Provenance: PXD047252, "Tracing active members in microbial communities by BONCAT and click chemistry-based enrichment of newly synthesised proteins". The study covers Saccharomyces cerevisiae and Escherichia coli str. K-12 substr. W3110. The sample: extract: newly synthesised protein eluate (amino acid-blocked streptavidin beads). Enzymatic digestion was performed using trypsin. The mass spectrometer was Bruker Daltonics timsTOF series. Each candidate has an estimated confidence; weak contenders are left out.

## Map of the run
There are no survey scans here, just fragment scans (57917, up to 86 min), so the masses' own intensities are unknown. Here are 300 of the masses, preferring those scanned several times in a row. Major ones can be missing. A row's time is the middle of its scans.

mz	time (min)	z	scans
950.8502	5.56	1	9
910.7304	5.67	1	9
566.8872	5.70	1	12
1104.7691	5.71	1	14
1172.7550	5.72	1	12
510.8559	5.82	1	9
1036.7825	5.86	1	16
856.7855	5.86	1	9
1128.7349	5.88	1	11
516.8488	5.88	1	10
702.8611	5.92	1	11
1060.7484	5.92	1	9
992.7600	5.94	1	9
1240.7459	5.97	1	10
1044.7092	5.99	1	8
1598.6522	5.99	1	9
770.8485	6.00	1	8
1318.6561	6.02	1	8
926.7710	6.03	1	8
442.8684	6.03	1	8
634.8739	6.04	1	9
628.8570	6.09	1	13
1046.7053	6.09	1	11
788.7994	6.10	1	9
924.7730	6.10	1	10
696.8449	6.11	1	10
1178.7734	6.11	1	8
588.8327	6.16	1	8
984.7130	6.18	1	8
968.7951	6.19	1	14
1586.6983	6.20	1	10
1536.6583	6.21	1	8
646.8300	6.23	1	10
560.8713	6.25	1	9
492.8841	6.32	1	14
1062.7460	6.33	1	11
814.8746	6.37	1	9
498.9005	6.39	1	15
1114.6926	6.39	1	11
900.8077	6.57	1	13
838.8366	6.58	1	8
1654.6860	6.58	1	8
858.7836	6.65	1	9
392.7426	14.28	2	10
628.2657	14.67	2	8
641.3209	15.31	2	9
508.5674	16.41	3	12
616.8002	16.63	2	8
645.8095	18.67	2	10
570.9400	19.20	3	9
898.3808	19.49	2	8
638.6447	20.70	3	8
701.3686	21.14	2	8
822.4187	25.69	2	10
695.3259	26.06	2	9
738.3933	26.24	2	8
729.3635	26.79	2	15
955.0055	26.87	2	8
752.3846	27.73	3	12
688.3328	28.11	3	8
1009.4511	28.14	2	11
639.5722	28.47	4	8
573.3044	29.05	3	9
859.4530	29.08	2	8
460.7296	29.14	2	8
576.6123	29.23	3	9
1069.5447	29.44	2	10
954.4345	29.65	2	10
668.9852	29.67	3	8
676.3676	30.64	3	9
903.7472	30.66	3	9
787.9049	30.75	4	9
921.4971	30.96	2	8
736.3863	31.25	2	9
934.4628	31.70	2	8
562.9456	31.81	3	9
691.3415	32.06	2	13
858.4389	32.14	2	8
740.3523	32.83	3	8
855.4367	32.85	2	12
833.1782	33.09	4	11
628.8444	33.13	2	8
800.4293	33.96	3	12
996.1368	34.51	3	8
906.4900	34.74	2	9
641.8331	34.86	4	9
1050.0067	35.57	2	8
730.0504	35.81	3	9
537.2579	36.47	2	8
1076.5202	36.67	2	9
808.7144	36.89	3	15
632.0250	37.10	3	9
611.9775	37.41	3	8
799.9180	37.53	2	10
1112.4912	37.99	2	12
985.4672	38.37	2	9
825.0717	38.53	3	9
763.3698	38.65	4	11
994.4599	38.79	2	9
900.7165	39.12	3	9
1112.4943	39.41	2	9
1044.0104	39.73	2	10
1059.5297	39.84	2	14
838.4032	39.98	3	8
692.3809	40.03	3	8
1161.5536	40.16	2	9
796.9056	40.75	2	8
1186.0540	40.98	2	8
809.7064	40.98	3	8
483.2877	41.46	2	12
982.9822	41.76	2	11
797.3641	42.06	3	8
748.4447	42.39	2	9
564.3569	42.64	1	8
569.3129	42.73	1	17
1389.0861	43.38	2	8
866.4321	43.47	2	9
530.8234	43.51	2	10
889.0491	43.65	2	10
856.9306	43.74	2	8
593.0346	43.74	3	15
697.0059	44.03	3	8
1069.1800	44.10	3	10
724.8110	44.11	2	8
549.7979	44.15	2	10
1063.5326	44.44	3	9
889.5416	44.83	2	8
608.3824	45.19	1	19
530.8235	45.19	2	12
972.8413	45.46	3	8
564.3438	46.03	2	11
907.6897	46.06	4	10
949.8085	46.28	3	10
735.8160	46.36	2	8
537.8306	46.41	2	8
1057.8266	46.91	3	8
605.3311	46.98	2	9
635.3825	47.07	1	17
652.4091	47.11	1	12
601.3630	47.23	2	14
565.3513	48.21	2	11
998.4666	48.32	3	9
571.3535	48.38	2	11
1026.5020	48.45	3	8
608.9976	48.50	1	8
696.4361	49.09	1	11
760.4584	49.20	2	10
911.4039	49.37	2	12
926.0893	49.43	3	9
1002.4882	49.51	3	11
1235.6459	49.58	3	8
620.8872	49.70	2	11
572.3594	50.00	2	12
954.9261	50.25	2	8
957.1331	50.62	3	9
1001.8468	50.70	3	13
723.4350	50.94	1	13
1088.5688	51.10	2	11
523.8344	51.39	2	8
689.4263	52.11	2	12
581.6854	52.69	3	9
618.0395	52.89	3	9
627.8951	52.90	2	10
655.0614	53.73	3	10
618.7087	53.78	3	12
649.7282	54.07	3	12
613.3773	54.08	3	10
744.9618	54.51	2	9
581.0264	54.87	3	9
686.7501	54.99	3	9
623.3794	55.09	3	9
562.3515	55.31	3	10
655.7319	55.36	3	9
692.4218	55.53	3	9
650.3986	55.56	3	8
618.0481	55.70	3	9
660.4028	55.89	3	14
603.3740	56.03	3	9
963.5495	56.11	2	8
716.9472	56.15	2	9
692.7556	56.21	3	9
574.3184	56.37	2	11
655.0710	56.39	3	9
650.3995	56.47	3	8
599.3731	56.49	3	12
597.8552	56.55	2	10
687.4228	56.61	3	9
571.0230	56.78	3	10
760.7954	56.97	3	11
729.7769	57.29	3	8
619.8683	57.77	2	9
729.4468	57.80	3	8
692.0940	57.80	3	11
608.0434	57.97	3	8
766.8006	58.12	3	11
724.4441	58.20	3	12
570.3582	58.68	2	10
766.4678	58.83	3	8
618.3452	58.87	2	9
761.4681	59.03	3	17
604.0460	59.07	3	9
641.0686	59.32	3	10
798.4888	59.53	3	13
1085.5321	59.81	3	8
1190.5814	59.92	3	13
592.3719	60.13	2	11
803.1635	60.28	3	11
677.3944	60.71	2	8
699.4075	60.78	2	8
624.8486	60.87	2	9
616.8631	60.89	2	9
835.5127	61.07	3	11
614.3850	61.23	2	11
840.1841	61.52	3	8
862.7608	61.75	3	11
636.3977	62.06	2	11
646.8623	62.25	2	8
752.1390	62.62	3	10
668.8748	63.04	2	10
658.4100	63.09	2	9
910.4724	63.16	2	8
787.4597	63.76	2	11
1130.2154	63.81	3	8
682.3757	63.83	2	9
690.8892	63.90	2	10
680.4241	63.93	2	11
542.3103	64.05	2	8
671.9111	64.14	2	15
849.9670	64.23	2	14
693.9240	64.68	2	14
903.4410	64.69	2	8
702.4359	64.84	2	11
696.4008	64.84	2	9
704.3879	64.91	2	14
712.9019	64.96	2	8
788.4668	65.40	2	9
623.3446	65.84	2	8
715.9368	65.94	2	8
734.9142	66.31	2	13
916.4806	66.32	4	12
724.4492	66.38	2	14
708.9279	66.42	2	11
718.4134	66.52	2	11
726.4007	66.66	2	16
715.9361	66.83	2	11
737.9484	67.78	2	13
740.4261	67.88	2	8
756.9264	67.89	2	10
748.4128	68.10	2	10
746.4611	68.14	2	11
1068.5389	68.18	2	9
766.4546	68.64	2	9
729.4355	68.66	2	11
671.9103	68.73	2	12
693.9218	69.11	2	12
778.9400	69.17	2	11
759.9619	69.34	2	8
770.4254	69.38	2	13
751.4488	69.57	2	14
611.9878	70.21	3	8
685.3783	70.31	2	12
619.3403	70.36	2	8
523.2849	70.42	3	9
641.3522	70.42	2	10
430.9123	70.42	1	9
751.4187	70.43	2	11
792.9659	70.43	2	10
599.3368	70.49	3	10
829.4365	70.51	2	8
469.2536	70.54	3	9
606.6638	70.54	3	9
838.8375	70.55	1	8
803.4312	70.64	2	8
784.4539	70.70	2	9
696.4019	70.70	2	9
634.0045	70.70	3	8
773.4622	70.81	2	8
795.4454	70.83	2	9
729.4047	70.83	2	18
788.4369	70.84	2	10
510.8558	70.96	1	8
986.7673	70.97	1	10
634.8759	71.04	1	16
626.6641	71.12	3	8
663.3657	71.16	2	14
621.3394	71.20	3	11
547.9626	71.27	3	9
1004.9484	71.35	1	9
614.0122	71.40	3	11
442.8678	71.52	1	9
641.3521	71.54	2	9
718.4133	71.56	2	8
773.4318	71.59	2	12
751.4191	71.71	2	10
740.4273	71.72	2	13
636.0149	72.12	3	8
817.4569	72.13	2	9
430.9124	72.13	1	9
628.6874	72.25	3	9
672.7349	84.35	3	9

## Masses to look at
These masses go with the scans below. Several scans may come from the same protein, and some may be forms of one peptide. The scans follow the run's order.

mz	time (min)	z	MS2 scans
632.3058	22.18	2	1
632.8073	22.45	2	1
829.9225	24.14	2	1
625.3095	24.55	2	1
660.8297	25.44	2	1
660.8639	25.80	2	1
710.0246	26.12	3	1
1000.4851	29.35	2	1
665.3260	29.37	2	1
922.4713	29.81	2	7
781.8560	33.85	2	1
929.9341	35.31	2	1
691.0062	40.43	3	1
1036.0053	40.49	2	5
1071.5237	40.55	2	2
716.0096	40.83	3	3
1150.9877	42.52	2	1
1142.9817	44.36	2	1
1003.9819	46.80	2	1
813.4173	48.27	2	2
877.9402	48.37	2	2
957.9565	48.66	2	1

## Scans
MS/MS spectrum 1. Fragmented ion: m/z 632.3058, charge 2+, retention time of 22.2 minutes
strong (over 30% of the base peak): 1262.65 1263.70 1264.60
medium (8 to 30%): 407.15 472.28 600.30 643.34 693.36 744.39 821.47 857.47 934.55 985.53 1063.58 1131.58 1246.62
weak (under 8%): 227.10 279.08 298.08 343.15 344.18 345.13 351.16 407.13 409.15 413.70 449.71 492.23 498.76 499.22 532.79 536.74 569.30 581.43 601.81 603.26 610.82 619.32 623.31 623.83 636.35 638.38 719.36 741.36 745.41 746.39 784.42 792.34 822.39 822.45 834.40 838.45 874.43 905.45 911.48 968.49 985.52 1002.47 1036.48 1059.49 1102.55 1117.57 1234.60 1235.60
Explained peaks: y4 = 472.28 | y6 +GN = 643.34 | y7 +T = 744.39 | y8 +L = 857.47 | y9 +Q = 985.53 | b2 +M(ox)M = 279.08 | b3 +Q = 407.15 | b7 = 792.34 | y5-NH3 = 569.30 | b5-H2O = 603.26
Putative IDs:
* M(ox)MQLTGNPEVK (55%)
* MM(ox)QLTGNPEVK (40%)
Source protein: Ornithine carbamoyltransferase subunit I (argI, P04391)

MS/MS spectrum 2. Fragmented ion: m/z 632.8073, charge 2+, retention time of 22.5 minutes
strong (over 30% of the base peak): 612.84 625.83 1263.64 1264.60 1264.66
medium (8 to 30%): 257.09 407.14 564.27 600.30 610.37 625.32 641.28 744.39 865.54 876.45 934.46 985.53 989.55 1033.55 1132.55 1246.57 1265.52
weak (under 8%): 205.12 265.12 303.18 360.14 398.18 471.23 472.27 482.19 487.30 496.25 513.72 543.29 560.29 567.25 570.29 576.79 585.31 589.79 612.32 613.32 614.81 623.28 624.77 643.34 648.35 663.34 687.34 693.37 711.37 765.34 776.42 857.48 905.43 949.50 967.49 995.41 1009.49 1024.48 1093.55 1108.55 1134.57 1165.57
Explained peaks: y4 = 472.27 | y6 +GN = 643.34 | y7 +T = 744.39 | y8 +L = 857.48 | y9 +Q = 985.53 | y10 +M(ox) = 1132.55 | b3 +MM(ox)Q = 407.14 | y6-H2O = 625.32
Putative IDs:
* MM(ox)QLTGNPEVK selected as M+1 (55%)
* M(ox)MQLTGNPEVK selected as M+1 (35%)
Source protein: Ornithine carbamoyltransferase subunit I (argI, P04391)

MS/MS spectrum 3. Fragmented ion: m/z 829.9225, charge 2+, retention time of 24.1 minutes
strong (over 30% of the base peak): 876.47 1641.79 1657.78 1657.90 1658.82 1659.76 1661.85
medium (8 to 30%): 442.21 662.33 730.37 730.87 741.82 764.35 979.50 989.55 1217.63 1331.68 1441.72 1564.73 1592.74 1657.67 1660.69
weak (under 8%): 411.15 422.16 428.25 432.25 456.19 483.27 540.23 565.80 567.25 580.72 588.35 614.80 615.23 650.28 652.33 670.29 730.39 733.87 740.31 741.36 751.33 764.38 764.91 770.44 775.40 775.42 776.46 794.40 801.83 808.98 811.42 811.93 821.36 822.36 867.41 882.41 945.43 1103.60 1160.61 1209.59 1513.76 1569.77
Explained peaks: y6 = 662.33 | y7 +L = 775.42 | y8 +T = 876.47 | y9 +I = 989.55 | y10 +N = 1103.60 | y11 +G = 1160.61 | y12 +G = 1217.63 | y13 +N = 1331.68 | y14++ +Q = 730.37 | y15++ +Q = 794.40 | b4 = 442.21 | b7 +GGN = 670.29 | y14-H2O = 1441.72 | y15-H2O = 1569.77 | b9-NH3 = 867.41 | b10-H2O = 979.50 | b12-H2O = 1209.59 | precursor = 1658.82 | y14++ isotope = 730.87
Putative IDs:
* AQQNGGNITLTEDVAK (99%)
Source protein: Ornithine carbamoyltransferase subunit I (argI, P04391)

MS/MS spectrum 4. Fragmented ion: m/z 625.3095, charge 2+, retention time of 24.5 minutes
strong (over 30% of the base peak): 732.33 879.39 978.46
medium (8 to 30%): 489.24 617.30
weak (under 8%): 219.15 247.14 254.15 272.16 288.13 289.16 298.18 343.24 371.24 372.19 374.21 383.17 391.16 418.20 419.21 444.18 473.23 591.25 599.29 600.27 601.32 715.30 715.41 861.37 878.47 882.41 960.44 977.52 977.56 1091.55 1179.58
Explained peaks: y2 +NR = 289.16 | y3 +E = 418.20 | y4 +A = 489.24 | y5 +Q = 617.30 | y6 +D = 732.33 | y7 +F = 879.39 | y8 +V = 978.46 | y9 +I = 1091.55 | b3 +ASI = 272.16 | b4 +V = 371.24 | y5-H2O = 599.29 | y5-NH3 = 600.27 | y6-NH3 = 715.30 | y7-H2O = 861.37 | y8-H2O = 960.44 | b3-H2O = 254.15 | internal VF-CO = 219.15 | internal VF = 247.14 | internal FDQ = 391.16
Putative IDs:
* ASIVFDQAENR (99%)
Source protein: Ornithine carbamoyltransferase subunit I (argI, P04391) (or a close relative)

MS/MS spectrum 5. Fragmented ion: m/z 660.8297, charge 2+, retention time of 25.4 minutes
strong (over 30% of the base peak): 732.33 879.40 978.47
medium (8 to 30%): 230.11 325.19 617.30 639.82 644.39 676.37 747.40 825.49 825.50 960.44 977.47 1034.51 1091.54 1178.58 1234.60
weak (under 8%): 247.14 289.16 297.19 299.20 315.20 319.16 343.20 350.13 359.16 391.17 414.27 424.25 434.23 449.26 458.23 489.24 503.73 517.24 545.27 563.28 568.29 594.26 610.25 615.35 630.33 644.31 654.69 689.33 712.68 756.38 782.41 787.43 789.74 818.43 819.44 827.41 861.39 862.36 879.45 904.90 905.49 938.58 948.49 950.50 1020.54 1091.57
Against scan 4, the neutral mass is about 71.04 Da heavier. Shared peaks include scan 4's y2, y4, y5, y6, y7, y8 and y9. Moved by the same mass: that scan's b3 to 343.20 (b4 here).
Explained peaks: y2 +NR = 289.16 | y4 +AE = 489.24 | y5 +Q = 617.30 | y6 +D = 732.33 | y7 +F = 879.40 | y8 +V = 978.47 | y9 +I = 1091.54 | y10 +S = 1178.58 | b3 +AAS = 230.11 | b4 +I = 343.20 | y7-H2O = 861.39 | y7-NH3 = 862.36 | b4-H2O = 325.19 | b5-H2O = 424.25 | a4 = 315.20 | internal VF = 247.14
Putative IDs:
* AASIVFDQAENR (99%)
Source protein: Ornithine carbamoyltransferase subunit I (argI, P04391) (or a close relative)

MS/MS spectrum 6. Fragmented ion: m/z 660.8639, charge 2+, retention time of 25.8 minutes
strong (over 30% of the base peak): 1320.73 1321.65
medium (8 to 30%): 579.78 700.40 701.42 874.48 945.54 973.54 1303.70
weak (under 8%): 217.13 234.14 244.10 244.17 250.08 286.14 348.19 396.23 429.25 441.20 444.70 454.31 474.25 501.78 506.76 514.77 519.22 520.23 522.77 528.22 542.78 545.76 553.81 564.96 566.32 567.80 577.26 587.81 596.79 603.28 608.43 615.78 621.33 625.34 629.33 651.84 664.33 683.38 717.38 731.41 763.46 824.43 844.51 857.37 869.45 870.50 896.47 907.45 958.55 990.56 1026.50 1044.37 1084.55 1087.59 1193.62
Explained peaks: y2 +SK = 234.14 | y3 +N = 348.19 | y10++ = 625.34 | b4 = 454.31 | b7 +EYQ = 874.48 | b8 +V = 973.54 | b9 +N = 1087.59 | b10++ +S = 587.81 | y4-H2O = 429.25 | b5-NH3 = 566.32 | precursor = 1320.73
Putative IDs:
* ALLREYQVNSK (85%)
Source protein: Ornithine carbamoyltransferase subunit I (argI, P04391)

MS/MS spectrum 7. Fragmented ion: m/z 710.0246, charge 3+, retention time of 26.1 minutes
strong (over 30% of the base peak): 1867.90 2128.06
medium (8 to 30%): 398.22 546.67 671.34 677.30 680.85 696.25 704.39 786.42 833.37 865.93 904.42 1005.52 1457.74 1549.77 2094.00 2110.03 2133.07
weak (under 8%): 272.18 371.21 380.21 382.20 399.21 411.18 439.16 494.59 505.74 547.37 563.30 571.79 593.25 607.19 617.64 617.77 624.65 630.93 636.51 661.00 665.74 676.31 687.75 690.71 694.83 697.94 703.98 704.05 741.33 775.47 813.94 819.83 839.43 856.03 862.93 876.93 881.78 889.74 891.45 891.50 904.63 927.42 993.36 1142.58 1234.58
Explained peaks: y7 = 775.47 | y9 +DD = 1005.52 | y10 +H = 1142.58 | y10++ = 571.79 | y12++ +AF = 680.85 | y13 +P = 1457.74 | y15++ +C(cam)L = 865.93 | y16 +H = 1867.90 | y17+++ +L = 661.00 | b3 +FLH = 398.22 | b5 +C(cam)L = 671.34 | b7 +PA = 839.43 | b11++ = 677.30 | b12++ +Q = 741.33 | b16++ = 927.42 | b3-H2O = 380.21 | b14-H2O++ = 833.37 | precursor = 2128.06 | internal LHC(cam) = 411.18
Putative IDs:
* FLHC(cam)LPAFHDDQTTLGKK (99%)
Source protein: Ornithine carbamoyltransferase subunit I (argI, P04391)

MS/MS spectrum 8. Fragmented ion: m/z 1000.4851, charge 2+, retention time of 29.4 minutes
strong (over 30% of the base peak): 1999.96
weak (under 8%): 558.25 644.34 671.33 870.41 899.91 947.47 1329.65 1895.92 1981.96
Explained peaks: y12 = 1329.65 | y15++ +HC(cam)L = 870.41 | b4 = 558.25 | b5 +L = 671.33 | precursor = 1999.96
Putative IDs:
* FLHC(cam)LPAFHDDQTTLGK (60%)
Source protein: Ornithine carbamoyltransferase subunit I (argI, P04391) (or a close relative), if the peptide is right

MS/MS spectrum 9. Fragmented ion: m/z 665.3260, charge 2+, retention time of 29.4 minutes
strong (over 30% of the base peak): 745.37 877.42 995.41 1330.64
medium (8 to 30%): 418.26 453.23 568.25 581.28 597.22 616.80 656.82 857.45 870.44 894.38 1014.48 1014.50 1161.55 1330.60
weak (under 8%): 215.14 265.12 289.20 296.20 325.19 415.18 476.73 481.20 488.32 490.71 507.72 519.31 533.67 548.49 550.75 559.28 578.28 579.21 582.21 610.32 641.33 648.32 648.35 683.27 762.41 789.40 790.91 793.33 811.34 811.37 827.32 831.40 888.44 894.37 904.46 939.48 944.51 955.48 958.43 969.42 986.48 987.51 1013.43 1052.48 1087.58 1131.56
Explained peaks: y4 = 418.26 | y5 +T = 519.31 | y7 +DQ = 762.41 | y8 +D = 877.42 | y9 +H = 1014.48 | y10 +F = 1161.55 | y10++ = 581.28 | y11++ +A = 616.80 | b4 = 453.23 | b5 +D = 568.25 | b6 +D = 683.27 | b7 +Q = 811.34 | b9 +TT = 1013.43 | y7-NH3 = 745.37 | b7-H2O = 793.33 | b8-H2O = 894.37 | b9-H2O = 995.41 | precursor-NH3++ = 656.82 | internal TL = 215.14
Putative IDs:
* PAFHDDQTTLGK (99%)
Source protein: Ornithine carbamoyltransferase subunit I (argI, P04391) (or a close relative)

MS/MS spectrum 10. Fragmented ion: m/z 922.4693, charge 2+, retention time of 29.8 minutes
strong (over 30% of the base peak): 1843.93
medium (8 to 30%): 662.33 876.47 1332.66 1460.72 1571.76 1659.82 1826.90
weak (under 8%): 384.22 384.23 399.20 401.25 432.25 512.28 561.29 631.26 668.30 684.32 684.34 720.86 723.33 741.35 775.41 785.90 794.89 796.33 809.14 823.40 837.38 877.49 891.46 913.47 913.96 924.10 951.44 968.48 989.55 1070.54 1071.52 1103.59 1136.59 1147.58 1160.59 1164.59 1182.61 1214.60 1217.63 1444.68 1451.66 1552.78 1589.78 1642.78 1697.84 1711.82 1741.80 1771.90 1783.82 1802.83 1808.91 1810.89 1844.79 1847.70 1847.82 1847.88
Compared with scan 3, the neutral mass is about 185.09 Da heavier. Recurring here: scan 3's y6, y7, y8, y9, y10, y11 and y12.
Explained peaks: y4 = 432.25 | y5 +E = 561.29 | y6 +T = 662.33 | y7 +L = 775.41 | y8 +T = 876.47 | y9 +I = 989.55 | y10 +N = 1103.59 | y11 +G = 1160.59 | y12 +G = 1217.63 | y13 +N(deam) = 1332.66 | y14 +Q = 1460.72 | y15++ +Q = 794.89 | y16 +A = 1659.82 | b4 = 384.22 | b5 +Q = 512.28 | b7 +N(deam)G = 684.34 | b8 +G = 741.35 | b10 +NI = 968.48 | b12 +TL = 1182.61 | b17 = 1697.84 | y15-NH3 = 1571.76 | y15-H2O++ = 785.90 | y16-NH3 = 1642.78 | b9-H2O = 837.38 | b10-NH3 = 951.44 | b12-H2O = 1164.59 | precursor-H2O++ = 913.47 | precursor-NH3++ = 913.96 | precursor = 1843.93
Putative IDs:
* ALAQQN(deam)GGNITLTEDVAK (99%)
Source protein: Ornithine carbamoyltransferase subunit I (argI, P04391)

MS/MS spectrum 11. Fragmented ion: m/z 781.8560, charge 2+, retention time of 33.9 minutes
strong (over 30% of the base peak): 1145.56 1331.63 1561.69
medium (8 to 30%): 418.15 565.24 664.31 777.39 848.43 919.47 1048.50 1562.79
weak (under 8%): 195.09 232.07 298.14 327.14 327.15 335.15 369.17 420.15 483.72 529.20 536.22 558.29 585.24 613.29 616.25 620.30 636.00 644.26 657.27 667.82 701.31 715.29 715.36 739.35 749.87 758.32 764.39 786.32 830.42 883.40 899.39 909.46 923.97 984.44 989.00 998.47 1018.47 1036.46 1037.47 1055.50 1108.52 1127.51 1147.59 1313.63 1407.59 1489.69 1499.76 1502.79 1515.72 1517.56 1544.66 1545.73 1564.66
Explained peaks: y2 +C(cam)R = 335.15 | y4 +TE = 565.24 | y5 +V = 664.31 | y6 +L = 777.39 | y7 +A = 848.43 | y8 +A = 919.47 | y9 +E = 1048.50 | y10 +P = 1145.56 | y11 +W = 1331.63 | b2 +AC(cam) = 232.07 | b3 +W = 418.15 | b5 +PE = 644.26 | b6 +A = 715.29 | b7 +A = 786.32 | b8 +L = 899.39 | b9 +V = 998.47 | y7-H2O = 830.42 | y11-H2O = 1313.63 | a5 = 616.25 | a7 = 758.32 | internal PEAA = 369.17
Putative IDs:
* AC(cam)WPEAALVTEC(cam)R (99%)
Source protein: Ornithine carbamoyltransferase subunit I (argI, P04391)

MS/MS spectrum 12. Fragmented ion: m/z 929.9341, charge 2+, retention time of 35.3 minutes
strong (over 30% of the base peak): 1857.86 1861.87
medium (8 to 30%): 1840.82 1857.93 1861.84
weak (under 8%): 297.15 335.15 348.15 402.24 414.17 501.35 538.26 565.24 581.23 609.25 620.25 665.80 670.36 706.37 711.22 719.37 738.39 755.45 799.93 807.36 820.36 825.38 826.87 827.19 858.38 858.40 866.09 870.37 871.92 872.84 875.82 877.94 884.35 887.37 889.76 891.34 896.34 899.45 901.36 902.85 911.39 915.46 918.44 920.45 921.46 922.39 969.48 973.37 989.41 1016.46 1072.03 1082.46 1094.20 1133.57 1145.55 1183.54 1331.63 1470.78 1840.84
Against scan 11, this peptide measures about 296.16 Da heavier. The peaks in common include that scan's y2, y4, y10 and y11. Moved by the same mass: scan 11's b7 to 1082.46 (b10 here).
Explained peaks: y2 +C(cam)R = 335.15 | y4 +TE = 565.24 | y10 = 1145.55 | y11 +W = 1331.63 | b3 +APQ = 297.15 | b10 = 1082.46
Putative IDs:
* APQAC(cam)WPEAALVTEC(cam)R (70%)
Source protein: Ornithine carbamoyltransferase subunit I (argI, P04391), if the peptide is right

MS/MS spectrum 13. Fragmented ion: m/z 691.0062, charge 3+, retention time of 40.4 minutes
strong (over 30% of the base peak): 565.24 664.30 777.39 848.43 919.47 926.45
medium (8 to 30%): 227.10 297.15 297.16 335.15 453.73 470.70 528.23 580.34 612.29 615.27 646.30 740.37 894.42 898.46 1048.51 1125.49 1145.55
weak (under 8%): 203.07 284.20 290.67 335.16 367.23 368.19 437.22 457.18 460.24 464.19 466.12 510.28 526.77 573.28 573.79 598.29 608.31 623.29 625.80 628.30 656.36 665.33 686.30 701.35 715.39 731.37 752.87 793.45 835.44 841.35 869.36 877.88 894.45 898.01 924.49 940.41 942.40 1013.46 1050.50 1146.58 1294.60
Against scan 11, the neutral mass is about 508.30 Da heavier. Recurring here: scan 11's y2, y4, y5, y6, y7, y8, y9 and y10. Moved by the same mass: that scan's b2 to 740.37 (b7 here), b3 to 926.45 (b8 here), b7 to 1294.60 (b12 here).
Explained peaks: y2 +C(cam)R = 335.15 | y3 +E = 464.19 | y4 +T = 565.24 | y5 +V = 664.30 | y6 +L = 777.39 | y7 +A = 848.43 | y8 +A = 919.47 | y8++ = 460.24 | y9 +E = 1048.51 | y10 +P = 1145.55 | y10++ = 573.28 | y15++ = 894.42 | b3 +LVA = 284.20 | b6 +PQA = 580.34 | b7 +C(cam) = 740.37 | b8 +W = 926.45 | b12 = 1294.60 | y5-H2O = 646.30 | a8 = 898.46 | internal PE = 227.10 | internal APQ = 297.15 | internal APQA = 368.19 | internal PQAC(cam) = 457.18
Putative IDs:
* LVAPQAC(cam)WPEAALVTEC(cam)R (99%)
Source protein: Ornithine carbamoyltransferase subunit I (argI, P04391)

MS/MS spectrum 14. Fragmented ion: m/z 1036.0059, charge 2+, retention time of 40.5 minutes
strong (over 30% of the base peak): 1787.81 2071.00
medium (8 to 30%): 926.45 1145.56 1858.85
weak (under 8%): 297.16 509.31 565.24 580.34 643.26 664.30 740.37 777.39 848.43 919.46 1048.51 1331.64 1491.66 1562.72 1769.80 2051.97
Same neutral mass as scan 13, at another charge and at about the same time. The peaks in common include scan 13's b8, y4, y5, y6, y7, y8, y9 and y10.
Explained peaks: y4 = 565.24 | y5 +V = 664.30 | y6 +L = 777.39 | y7 +A = 848.43 | y8 +A = 919.46 | y9 +E = 1048.51 | y10 +P = 1145.56 | y11 +W = 1331.64 | y12 +C(cam) = 1491.66 | y13 +A = 1562.72 | y15 +PQ = 1787.81 | y16 +A = 1858.85 | b5 = 509.31 | b6 +A = 580.34 | b7 +C(cam) = 740.37 | b8 +W = 926.45 | y15-H2O = 1769.80 | precursor = 2071.00 | internal PQAC(cam)W = 643.26
Putative IDs:
* LVAPQAC(cam)WPEAALVTEC(cam)R (99%)
Source protein: Ornithine carbamoyltransferase subunit I (argI, P04391)

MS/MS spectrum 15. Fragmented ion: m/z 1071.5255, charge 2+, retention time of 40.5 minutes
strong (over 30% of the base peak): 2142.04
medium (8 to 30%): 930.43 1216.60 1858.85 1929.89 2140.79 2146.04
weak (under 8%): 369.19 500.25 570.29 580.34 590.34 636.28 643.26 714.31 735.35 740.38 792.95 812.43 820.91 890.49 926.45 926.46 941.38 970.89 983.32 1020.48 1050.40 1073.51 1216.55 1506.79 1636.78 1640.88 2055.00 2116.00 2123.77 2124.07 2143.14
Compared with scan 14, the neutral mass is about 71.04 Da heavier. The peaks in common include that scan's b6, b7 and b8. Moved by the same mass: that scan's y4 to 636.28 (y5 here), y5 to 735.35 (y6 here), y10 to 1216.60 (y11 here), y15 to 1858.85 (y16 here), y16 to 1929.89 (y17 here).
Explained peaks: y5 = 636.28 | y6 +V = 735.35 | y11 = 1216.60 | y16 = 1858.85 | y17 +A = 1929.89 | b6 = 580.34 | b7 +C(cam) = 740.38 | b8 +W = 926.45 | b14 = 1506.79 | precursor = 2142.04
Putative IDs:
* LVAPQAC(cam)WPEAALVTEC(cam)RA (90%)
Source protein: Ornithine carbamoyltransferase subunit I (argI, P04391)

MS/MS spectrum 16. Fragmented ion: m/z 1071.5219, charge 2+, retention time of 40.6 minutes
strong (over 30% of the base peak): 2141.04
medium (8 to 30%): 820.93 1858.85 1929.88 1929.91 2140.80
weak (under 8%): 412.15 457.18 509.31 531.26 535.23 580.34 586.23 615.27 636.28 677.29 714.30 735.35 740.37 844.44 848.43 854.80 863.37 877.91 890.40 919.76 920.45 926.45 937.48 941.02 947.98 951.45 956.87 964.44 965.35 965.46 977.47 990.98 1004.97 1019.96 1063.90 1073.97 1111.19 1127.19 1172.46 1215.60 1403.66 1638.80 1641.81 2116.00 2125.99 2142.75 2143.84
The same precursor as scan 15 and at about the same time. Recurring here: scan 15's b6, b7, b8, y5, y6, y16 and y17.
Explained peaks: y4 = 535.23 | y5 +T = 636.28 | y6 +V = 735.35 | y7 +L = 848.43 | y16 = 1858.85 | y17 +A = 1929.88 | y17++ = 965.46 | b5 = 509.31 | b6 +A = 580.34 | b7 +C(cam) = 740.37 | b8 +W = 926.45 | internal PQAC(cam) = 457.18
Putative IDs:
* LVAPQAC(cam)WPEAALVTEC(cam)RA (99%)
Source protein: Ornithine carbamoyltransferase subunit I (argI, P04391)

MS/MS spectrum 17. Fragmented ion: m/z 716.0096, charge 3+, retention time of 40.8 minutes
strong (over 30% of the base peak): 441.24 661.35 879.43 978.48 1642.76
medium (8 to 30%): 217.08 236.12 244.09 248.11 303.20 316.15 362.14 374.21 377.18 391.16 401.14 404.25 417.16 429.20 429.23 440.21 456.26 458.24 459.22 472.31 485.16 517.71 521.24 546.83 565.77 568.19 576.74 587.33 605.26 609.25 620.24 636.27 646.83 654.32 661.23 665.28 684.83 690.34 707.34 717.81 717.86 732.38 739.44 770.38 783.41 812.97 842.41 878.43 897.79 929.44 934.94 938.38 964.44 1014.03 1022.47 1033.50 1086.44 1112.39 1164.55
Explained peaks: y3 +KEK = 404.25 | y6 +GEA = 661.35 | y8 +SM = 879.43 | y8++ = 440.21 | y9 +V = 978.48 | y10 +W = 1164.55 | y14 = 1642.76 | y15++ +I = 878.43 | b3 +GAD = 244.09 | b4 +F = 391.16 | b9-H2O = 964.44
Putative IDs:
* GADFIYTDVWVSMGEAKEK (90%)
Source protein: Ornithine carbamoyltransferase subunit I (argI, P04391) (or a close relative)

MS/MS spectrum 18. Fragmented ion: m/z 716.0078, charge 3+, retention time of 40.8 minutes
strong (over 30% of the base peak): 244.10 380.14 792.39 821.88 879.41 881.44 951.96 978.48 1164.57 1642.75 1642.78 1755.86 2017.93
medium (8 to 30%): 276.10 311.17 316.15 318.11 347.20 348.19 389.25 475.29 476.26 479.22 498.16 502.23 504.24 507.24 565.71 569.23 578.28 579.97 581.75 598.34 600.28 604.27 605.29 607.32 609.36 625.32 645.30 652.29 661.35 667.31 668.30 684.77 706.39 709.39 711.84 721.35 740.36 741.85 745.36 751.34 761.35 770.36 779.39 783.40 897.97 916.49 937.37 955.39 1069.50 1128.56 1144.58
The same precursor as scan 17 and at about the same time. Shared peaks include scan 17's y6, y8, y9, y10 and y14.
Explained peaks: y4 = 475.29 | y6 +GE = 661.35 | y7 +M = 792.39 | y8 +S = 879.41 | y9 +V = 978.48 | y10 +W = 1164.57 | y13++ +TDV = 740.36 | y14 +Y = 1642.78 | y14++ = 821.88 | y15 +I = 1755.86 | y16++ +F = 951.96 | y17 +D = 2017.93 | b5 = 504.24 | b6 +Y = 667.31 | internal SMG = 276.10 | internal YTD = 380.14 | internal TDVW = 502.23
Putative IDs:
* GADFIYTDVWVSMGEAKEK (99%)
Source protein: Ornithine carbamoyltransferase subunit I (argI, P04391) (or a close relative)

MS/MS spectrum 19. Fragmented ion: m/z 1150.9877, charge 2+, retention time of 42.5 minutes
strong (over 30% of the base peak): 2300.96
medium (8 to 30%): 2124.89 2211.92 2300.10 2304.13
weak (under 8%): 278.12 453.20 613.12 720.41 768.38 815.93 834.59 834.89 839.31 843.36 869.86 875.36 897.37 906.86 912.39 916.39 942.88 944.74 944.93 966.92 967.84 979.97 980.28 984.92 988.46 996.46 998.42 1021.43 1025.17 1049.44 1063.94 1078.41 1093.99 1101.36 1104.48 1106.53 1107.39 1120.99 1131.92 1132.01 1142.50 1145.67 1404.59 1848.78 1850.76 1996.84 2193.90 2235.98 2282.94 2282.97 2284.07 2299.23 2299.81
Explained peaks: y4 = 453.20 | y8 = 897.37 | y9 +V = 996.46 | b13 = 1404.59 | b16++ +TDE = 875.36 | b17 +V = 1848.78 | b18++ +F = 998.42 | b19 +E = 2124.89 | b20 +S = 2211.92 | b20-H2O = 2193.90 | precursor = 2300.96
Putative IDs:
* M(ox)AEEFGLHGGMEVTDEVFESA (45%)
* MAEEFGLHGGM(ox)EVTDEVFESA (40%)
Source protein: Ornithine carbamoyltransferase subunit I (argI, P04391)

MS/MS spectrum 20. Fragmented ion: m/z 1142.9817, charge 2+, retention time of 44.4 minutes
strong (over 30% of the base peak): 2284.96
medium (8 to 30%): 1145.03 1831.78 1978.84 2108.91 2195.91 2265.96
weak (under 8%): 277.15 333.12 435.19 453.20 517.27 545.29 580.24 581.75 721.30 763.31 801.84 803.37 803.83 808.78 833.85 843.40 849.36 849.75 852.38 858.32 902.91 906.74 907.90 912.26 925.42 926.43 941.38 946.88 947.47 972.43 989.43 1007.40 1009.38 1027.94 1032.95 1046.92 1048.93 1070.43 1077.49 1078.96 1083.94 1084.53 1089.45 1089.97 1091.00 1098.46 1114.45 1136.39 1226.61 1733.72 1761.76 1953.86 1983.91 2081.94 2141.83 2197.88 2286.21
Explained peaks: y4 = 453.20 | y18 = 1953.86 | b9 = 972.43 | b16 = 1733.72 | b19 +VFE = 2108.91 | b20 +S = 2195.91 | b20++ = 1098.46 | y4-H2O = 435.19 | y19-H2O++ = 1032.95 | b17-H2O++ = 907.90
Putative IDs:
* MAEEFGLHGGMEVTDEVFESA (75%)
Source protein: Ornithine carbamoyltransferase subunit I (argI, P04391), if the peptide is right

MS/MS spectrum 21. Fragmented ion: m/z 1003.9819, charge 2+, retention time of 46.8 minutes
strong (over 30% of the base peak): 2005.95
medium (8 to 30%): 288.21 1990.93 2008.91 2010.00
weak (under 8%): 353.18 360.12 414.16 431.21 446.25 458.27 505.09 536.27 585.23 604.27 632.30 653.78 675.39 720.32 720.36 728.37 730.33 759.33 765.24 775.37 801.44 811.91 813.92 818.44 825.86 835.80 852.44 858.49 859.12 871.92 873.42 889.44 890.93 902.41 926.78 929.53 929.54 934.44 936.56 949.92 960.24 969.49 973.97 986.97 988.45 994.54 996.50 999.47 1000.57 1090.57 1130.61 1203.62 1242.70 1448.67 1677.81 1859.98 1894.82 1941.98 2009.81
Explained peaks: y2 +LR = 288.21 | y8 = 858.49 | y9 +A = 929.54 | y10 +A = 1000.57 | y12 +LE = 1242.70
Putative IDs:
* NNMGNSM(ox)LEAAALTGLDLR (80%)
* NNM(ox)GNSMLEAAALTGLDLR (10%)
Source protein: Ornithine carbamoyltransferase subunit I (argI, P04391) (or a close relative)

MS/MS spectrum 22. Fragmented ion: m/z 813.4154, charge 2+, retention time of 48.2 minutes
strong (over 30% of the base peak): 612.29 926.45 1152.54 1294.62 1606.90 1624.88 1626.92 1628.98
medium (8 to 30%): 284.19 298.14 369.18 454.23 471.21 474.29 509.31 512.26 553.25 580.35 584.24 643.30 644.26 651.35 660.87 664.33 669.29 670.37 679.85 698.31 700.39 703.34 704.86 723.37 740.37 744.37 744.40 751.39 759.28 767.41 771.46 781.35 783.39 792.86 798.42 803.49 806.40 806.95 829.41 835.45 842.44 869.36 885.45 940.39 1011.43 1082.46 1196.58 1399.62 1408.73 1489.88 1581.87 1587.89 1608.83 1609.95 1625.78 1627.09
Against scan 13, the neutral mass is about 445.18 Da lighter. Recurring here: scan 13's b3, b6, b7, b8 and b12. Moved by the same mass: scan 13's y8 to 474.29 (y5 here).
Explained peaks: y5 = 474.29 | y7 +PE = 700.39 | b3 +LVA = 284.19 | b5 +PQ = 509.31 | b6 +A = 580.35 | b7 +C(cam) = 740.37 | b8 +W = 926.45 | b10 +PE = 1152.54 | b12 +AA = 1294.62 | internal PEAA = 369.18
Putative IDs:
* LVAPQAC(cam)WPEAALVT (99%)
Source protein: Ornithine carbamoyltransferase subunit I (argI, P04391)

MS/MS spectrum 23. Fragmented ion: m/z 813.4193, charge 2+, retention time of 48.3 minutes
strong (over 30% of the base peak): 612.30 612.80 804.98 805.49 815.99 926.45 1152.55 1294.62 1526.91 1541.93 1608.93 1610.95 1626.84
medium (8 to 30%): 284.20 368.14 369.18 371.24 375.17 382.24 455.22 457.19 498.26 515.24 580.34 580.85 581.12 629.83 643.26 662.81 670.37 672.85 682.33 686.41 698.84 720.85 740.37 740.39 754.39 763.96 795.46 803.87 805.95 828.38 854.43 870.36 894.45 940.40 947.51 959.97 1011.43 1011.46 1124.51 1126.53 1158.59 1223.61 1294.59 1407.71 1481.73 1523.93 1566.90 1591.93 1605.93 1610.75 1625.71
Same precursor as scan 22 and at about the same time. Recurring here: scan 22's b3, b6, b7, b8, b10 and b12.
Explained peaks: b3 +LVA = 284.20 | b6 +PQA = 580.34 | b7 +C(cam) = 740.37 | b8 +W = 926.45 | b10 +PE = 1152.55 | b12 +AA = 1294.62 | b13 +L = 1407.71
Putative IDs:
* LVAPQAC(cam)WPEAALVT (99%)
Source protein: Ornithine carbamoyltransferase subunit I (argI, P04391)

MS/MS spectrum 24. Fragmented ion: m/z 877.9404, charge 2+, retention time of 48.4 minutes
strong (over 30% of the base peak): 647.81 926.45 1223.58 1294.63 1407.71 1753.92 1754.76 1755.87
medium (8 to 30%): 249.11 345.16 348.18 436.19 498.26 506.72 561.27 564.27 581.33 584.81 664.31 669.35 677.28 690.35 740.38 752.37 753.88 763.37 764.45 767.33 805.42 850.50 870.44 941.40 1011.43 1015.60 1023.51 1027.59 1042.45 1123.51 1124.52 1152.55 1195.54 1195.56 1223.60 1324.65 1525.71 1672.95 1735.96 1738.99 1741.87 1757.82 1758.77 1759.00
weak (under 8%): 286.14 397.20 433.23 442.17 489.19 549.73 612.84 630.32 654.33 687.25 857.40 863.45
Against scan 23, the neutral mass is about 129.04 Da heavier. The peaks in common include that scan's b7, b8, b10, b12 and b13.
Explained peaks: y2 +TE = 249.11 | b7 = 740.38 | b8 +W = 926.45 | b9 +P = 1023.51 | b10 +E = 1152.55 | b11 +A = 1223.58 | b12 +A = 1294.63 | b13 +L = 1407.71 | internal PEAALV = 581.33
Putative IDs:
* LVAPQAC(cam)WPEAALVTE (99%)
Source protein: Ornithine carbamoyltransferase subunit I (argI, P04391)

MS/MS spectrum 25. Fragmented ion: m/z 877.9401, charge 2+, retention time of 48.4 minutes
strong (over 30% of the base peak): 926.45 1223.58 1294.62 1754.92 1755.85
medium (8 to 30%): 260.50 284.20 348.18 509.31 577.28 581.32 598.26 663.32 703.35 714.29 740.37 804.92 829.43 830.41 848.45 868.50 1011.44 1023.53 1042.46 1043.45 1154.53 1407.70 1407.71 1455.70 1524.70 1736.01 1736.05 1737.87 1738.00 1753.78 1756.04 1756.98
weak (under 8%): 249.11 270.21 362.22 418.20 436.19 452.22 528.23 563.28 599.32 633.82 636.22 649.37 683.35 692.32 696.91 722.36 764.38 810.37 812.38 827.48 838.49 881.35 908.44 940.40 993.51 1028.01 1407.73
Same precursor as scan 24 and at about the same time. Recurring here: that scan's b7, b8, b11, b12, b13 and y2.
Explained peaks: y2 +TE = 249.11 | y3 +V = 348.18 | y8 = 829.43 | b5 = 509.31 | b7 +AC(cam) = 740.37 | b8 +W = 926.45 | b11 +PEA = 1223.58 | b12 +A = 1294.62 | b13 +L = 1407.71 | y14-H2O = 1524.70 | b7-H2O = 722.36 | b8-H2O = 908.44
Putative IDs:
* LVAPQAC(cam)WPEAALVTE (90%)
Source protein: Ornithine carbamoyltransferase subunit I (argI, P04391)

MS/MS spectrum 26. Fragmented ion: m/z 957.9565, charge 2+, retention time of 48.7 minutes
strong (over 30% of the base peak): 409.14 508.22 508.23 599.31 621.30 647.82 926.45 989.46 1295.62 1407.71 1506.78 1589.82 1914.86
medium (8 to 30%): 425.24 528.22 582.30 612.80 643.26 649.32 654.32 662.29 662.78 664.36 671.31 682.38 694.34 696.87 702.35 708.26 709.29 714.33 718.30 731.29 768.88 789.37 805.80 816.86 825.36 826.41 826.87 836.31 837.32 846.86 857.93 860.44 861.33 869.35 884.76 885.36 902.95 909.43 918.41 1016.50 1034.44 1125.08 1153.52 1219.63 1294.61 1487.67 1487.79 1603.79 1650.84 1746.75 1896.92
Compared with scan 13, this peptide measures about 156.10 Da lighter. Shared peaks include that scan's b8 and b12. Shifted by that mass: that scan's y4 to 409.14 (y3 here), y5 to 508.22 (y4 here), y6 to 621.30 (y5 here), y10 to 989.46 (y9 here).
Explained peaks: y3 +TEC(cam) = 409.14 | y4 +V = 508.22 | y5 +L = 621.30 | y9 = 989.46 | b8 = 926.45 | b12 = 1294.61 | b13 +L = 1407.71 | b14 +V = 1506.78 | b8-NH3 = 909.43 | b15-H2O = 1589.82 | internal PQAC(cam)W = 643.26
Putative IDs:
* LVAPQAC(cam)WPEAALVTEC(cam) (70%)
Source protein: Ornithine carbamoyltransferase subunit I (argI, P04391), if the peptide is right

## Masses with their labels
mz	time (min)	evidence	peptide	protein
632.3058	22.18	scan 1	M(ox)MQLTGNPEVK (site uncertain)	argI
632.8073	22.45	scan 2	MM(ox)QLTGNPEVK selected as M+1 (site uncertain)	argI
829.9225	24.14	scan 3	AQQNGGNITLTEDVAK	argI
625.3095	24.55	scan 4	ASIVFDQAENR	argI (or a close relative)
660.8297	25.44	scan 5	AASIVFDQAENR	argI (or a close relative)
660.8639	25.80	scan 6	ALLREYQVNSK	argI
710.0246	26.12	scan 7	FLHC(cam)LPAFHDDQTTLGKK	argI
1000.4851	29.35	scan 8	FLHC(cam)LPAFHDDQTTLGK (uncertain)	argI (or a close relative), if the peptide is right
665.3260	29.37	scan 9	PAFHDDQTTLGK	argI (or a close relative)
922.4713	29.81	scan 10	ALAQQN(deam)GGNITLTEDVAK	argI
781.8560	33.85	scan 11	AC(cam)WPEAALVTEC(cam)R	argI
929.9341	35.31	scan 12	APQAC(cam)WPEAALVTEC(cam)R (uncertain)	argI, if the peptide is right
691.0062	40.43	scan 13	LVAPQAC(cam)WPEAALVTEC(cam)R	argI
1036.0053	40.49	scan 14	LVAPQAC(cam)WPEAALVTEC(cam)R	argI
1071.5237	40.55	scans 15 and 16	LVAPQAC(cam)WPEAALVTEC(cam)RA	argI
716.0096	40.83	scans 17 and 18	GADFIYTDVWVSMGEAKEK	argI (or a close relative)
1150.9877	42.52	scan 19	M(ox)AEEFGLHGGMEVTDEVFESA (site uncertain)	argI
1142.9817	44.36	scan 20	MAEEFGLHGGMEVTDEVFESA (uncertain)	argI, if the peptide is right
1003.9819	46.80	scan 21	NNMGNSM(ox)LEAAALTGLDLR (site uncertain)	argI (or a close relative)
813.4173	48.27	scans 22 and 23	LVAPQAC(cam)WPEAALVT	argI
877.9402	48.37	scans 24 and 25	LVAPQAC(cam)WPEAALVTE	argI
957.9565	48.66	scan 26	LVAPQAC(cam)WPEAALVTEC(cam) (uncertain)	argI, if the peptide is right

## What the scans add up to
- Scans 1, 2, 3, 4, 5, 6, 7, 9, 10, 11, 13, 14, 15, 16, 17, 18, 19, 21, 22, 23, 24 and 25: 16 peptides of Ornithine carbamoyltransferase subunit I (argI, P04391). These scans cover residues 167-221, 225-243 and 249-320 of its 334 residues. 5 of the peptides could also come from a close relative. Scans 8, 12, 20 and 26 may belong here too.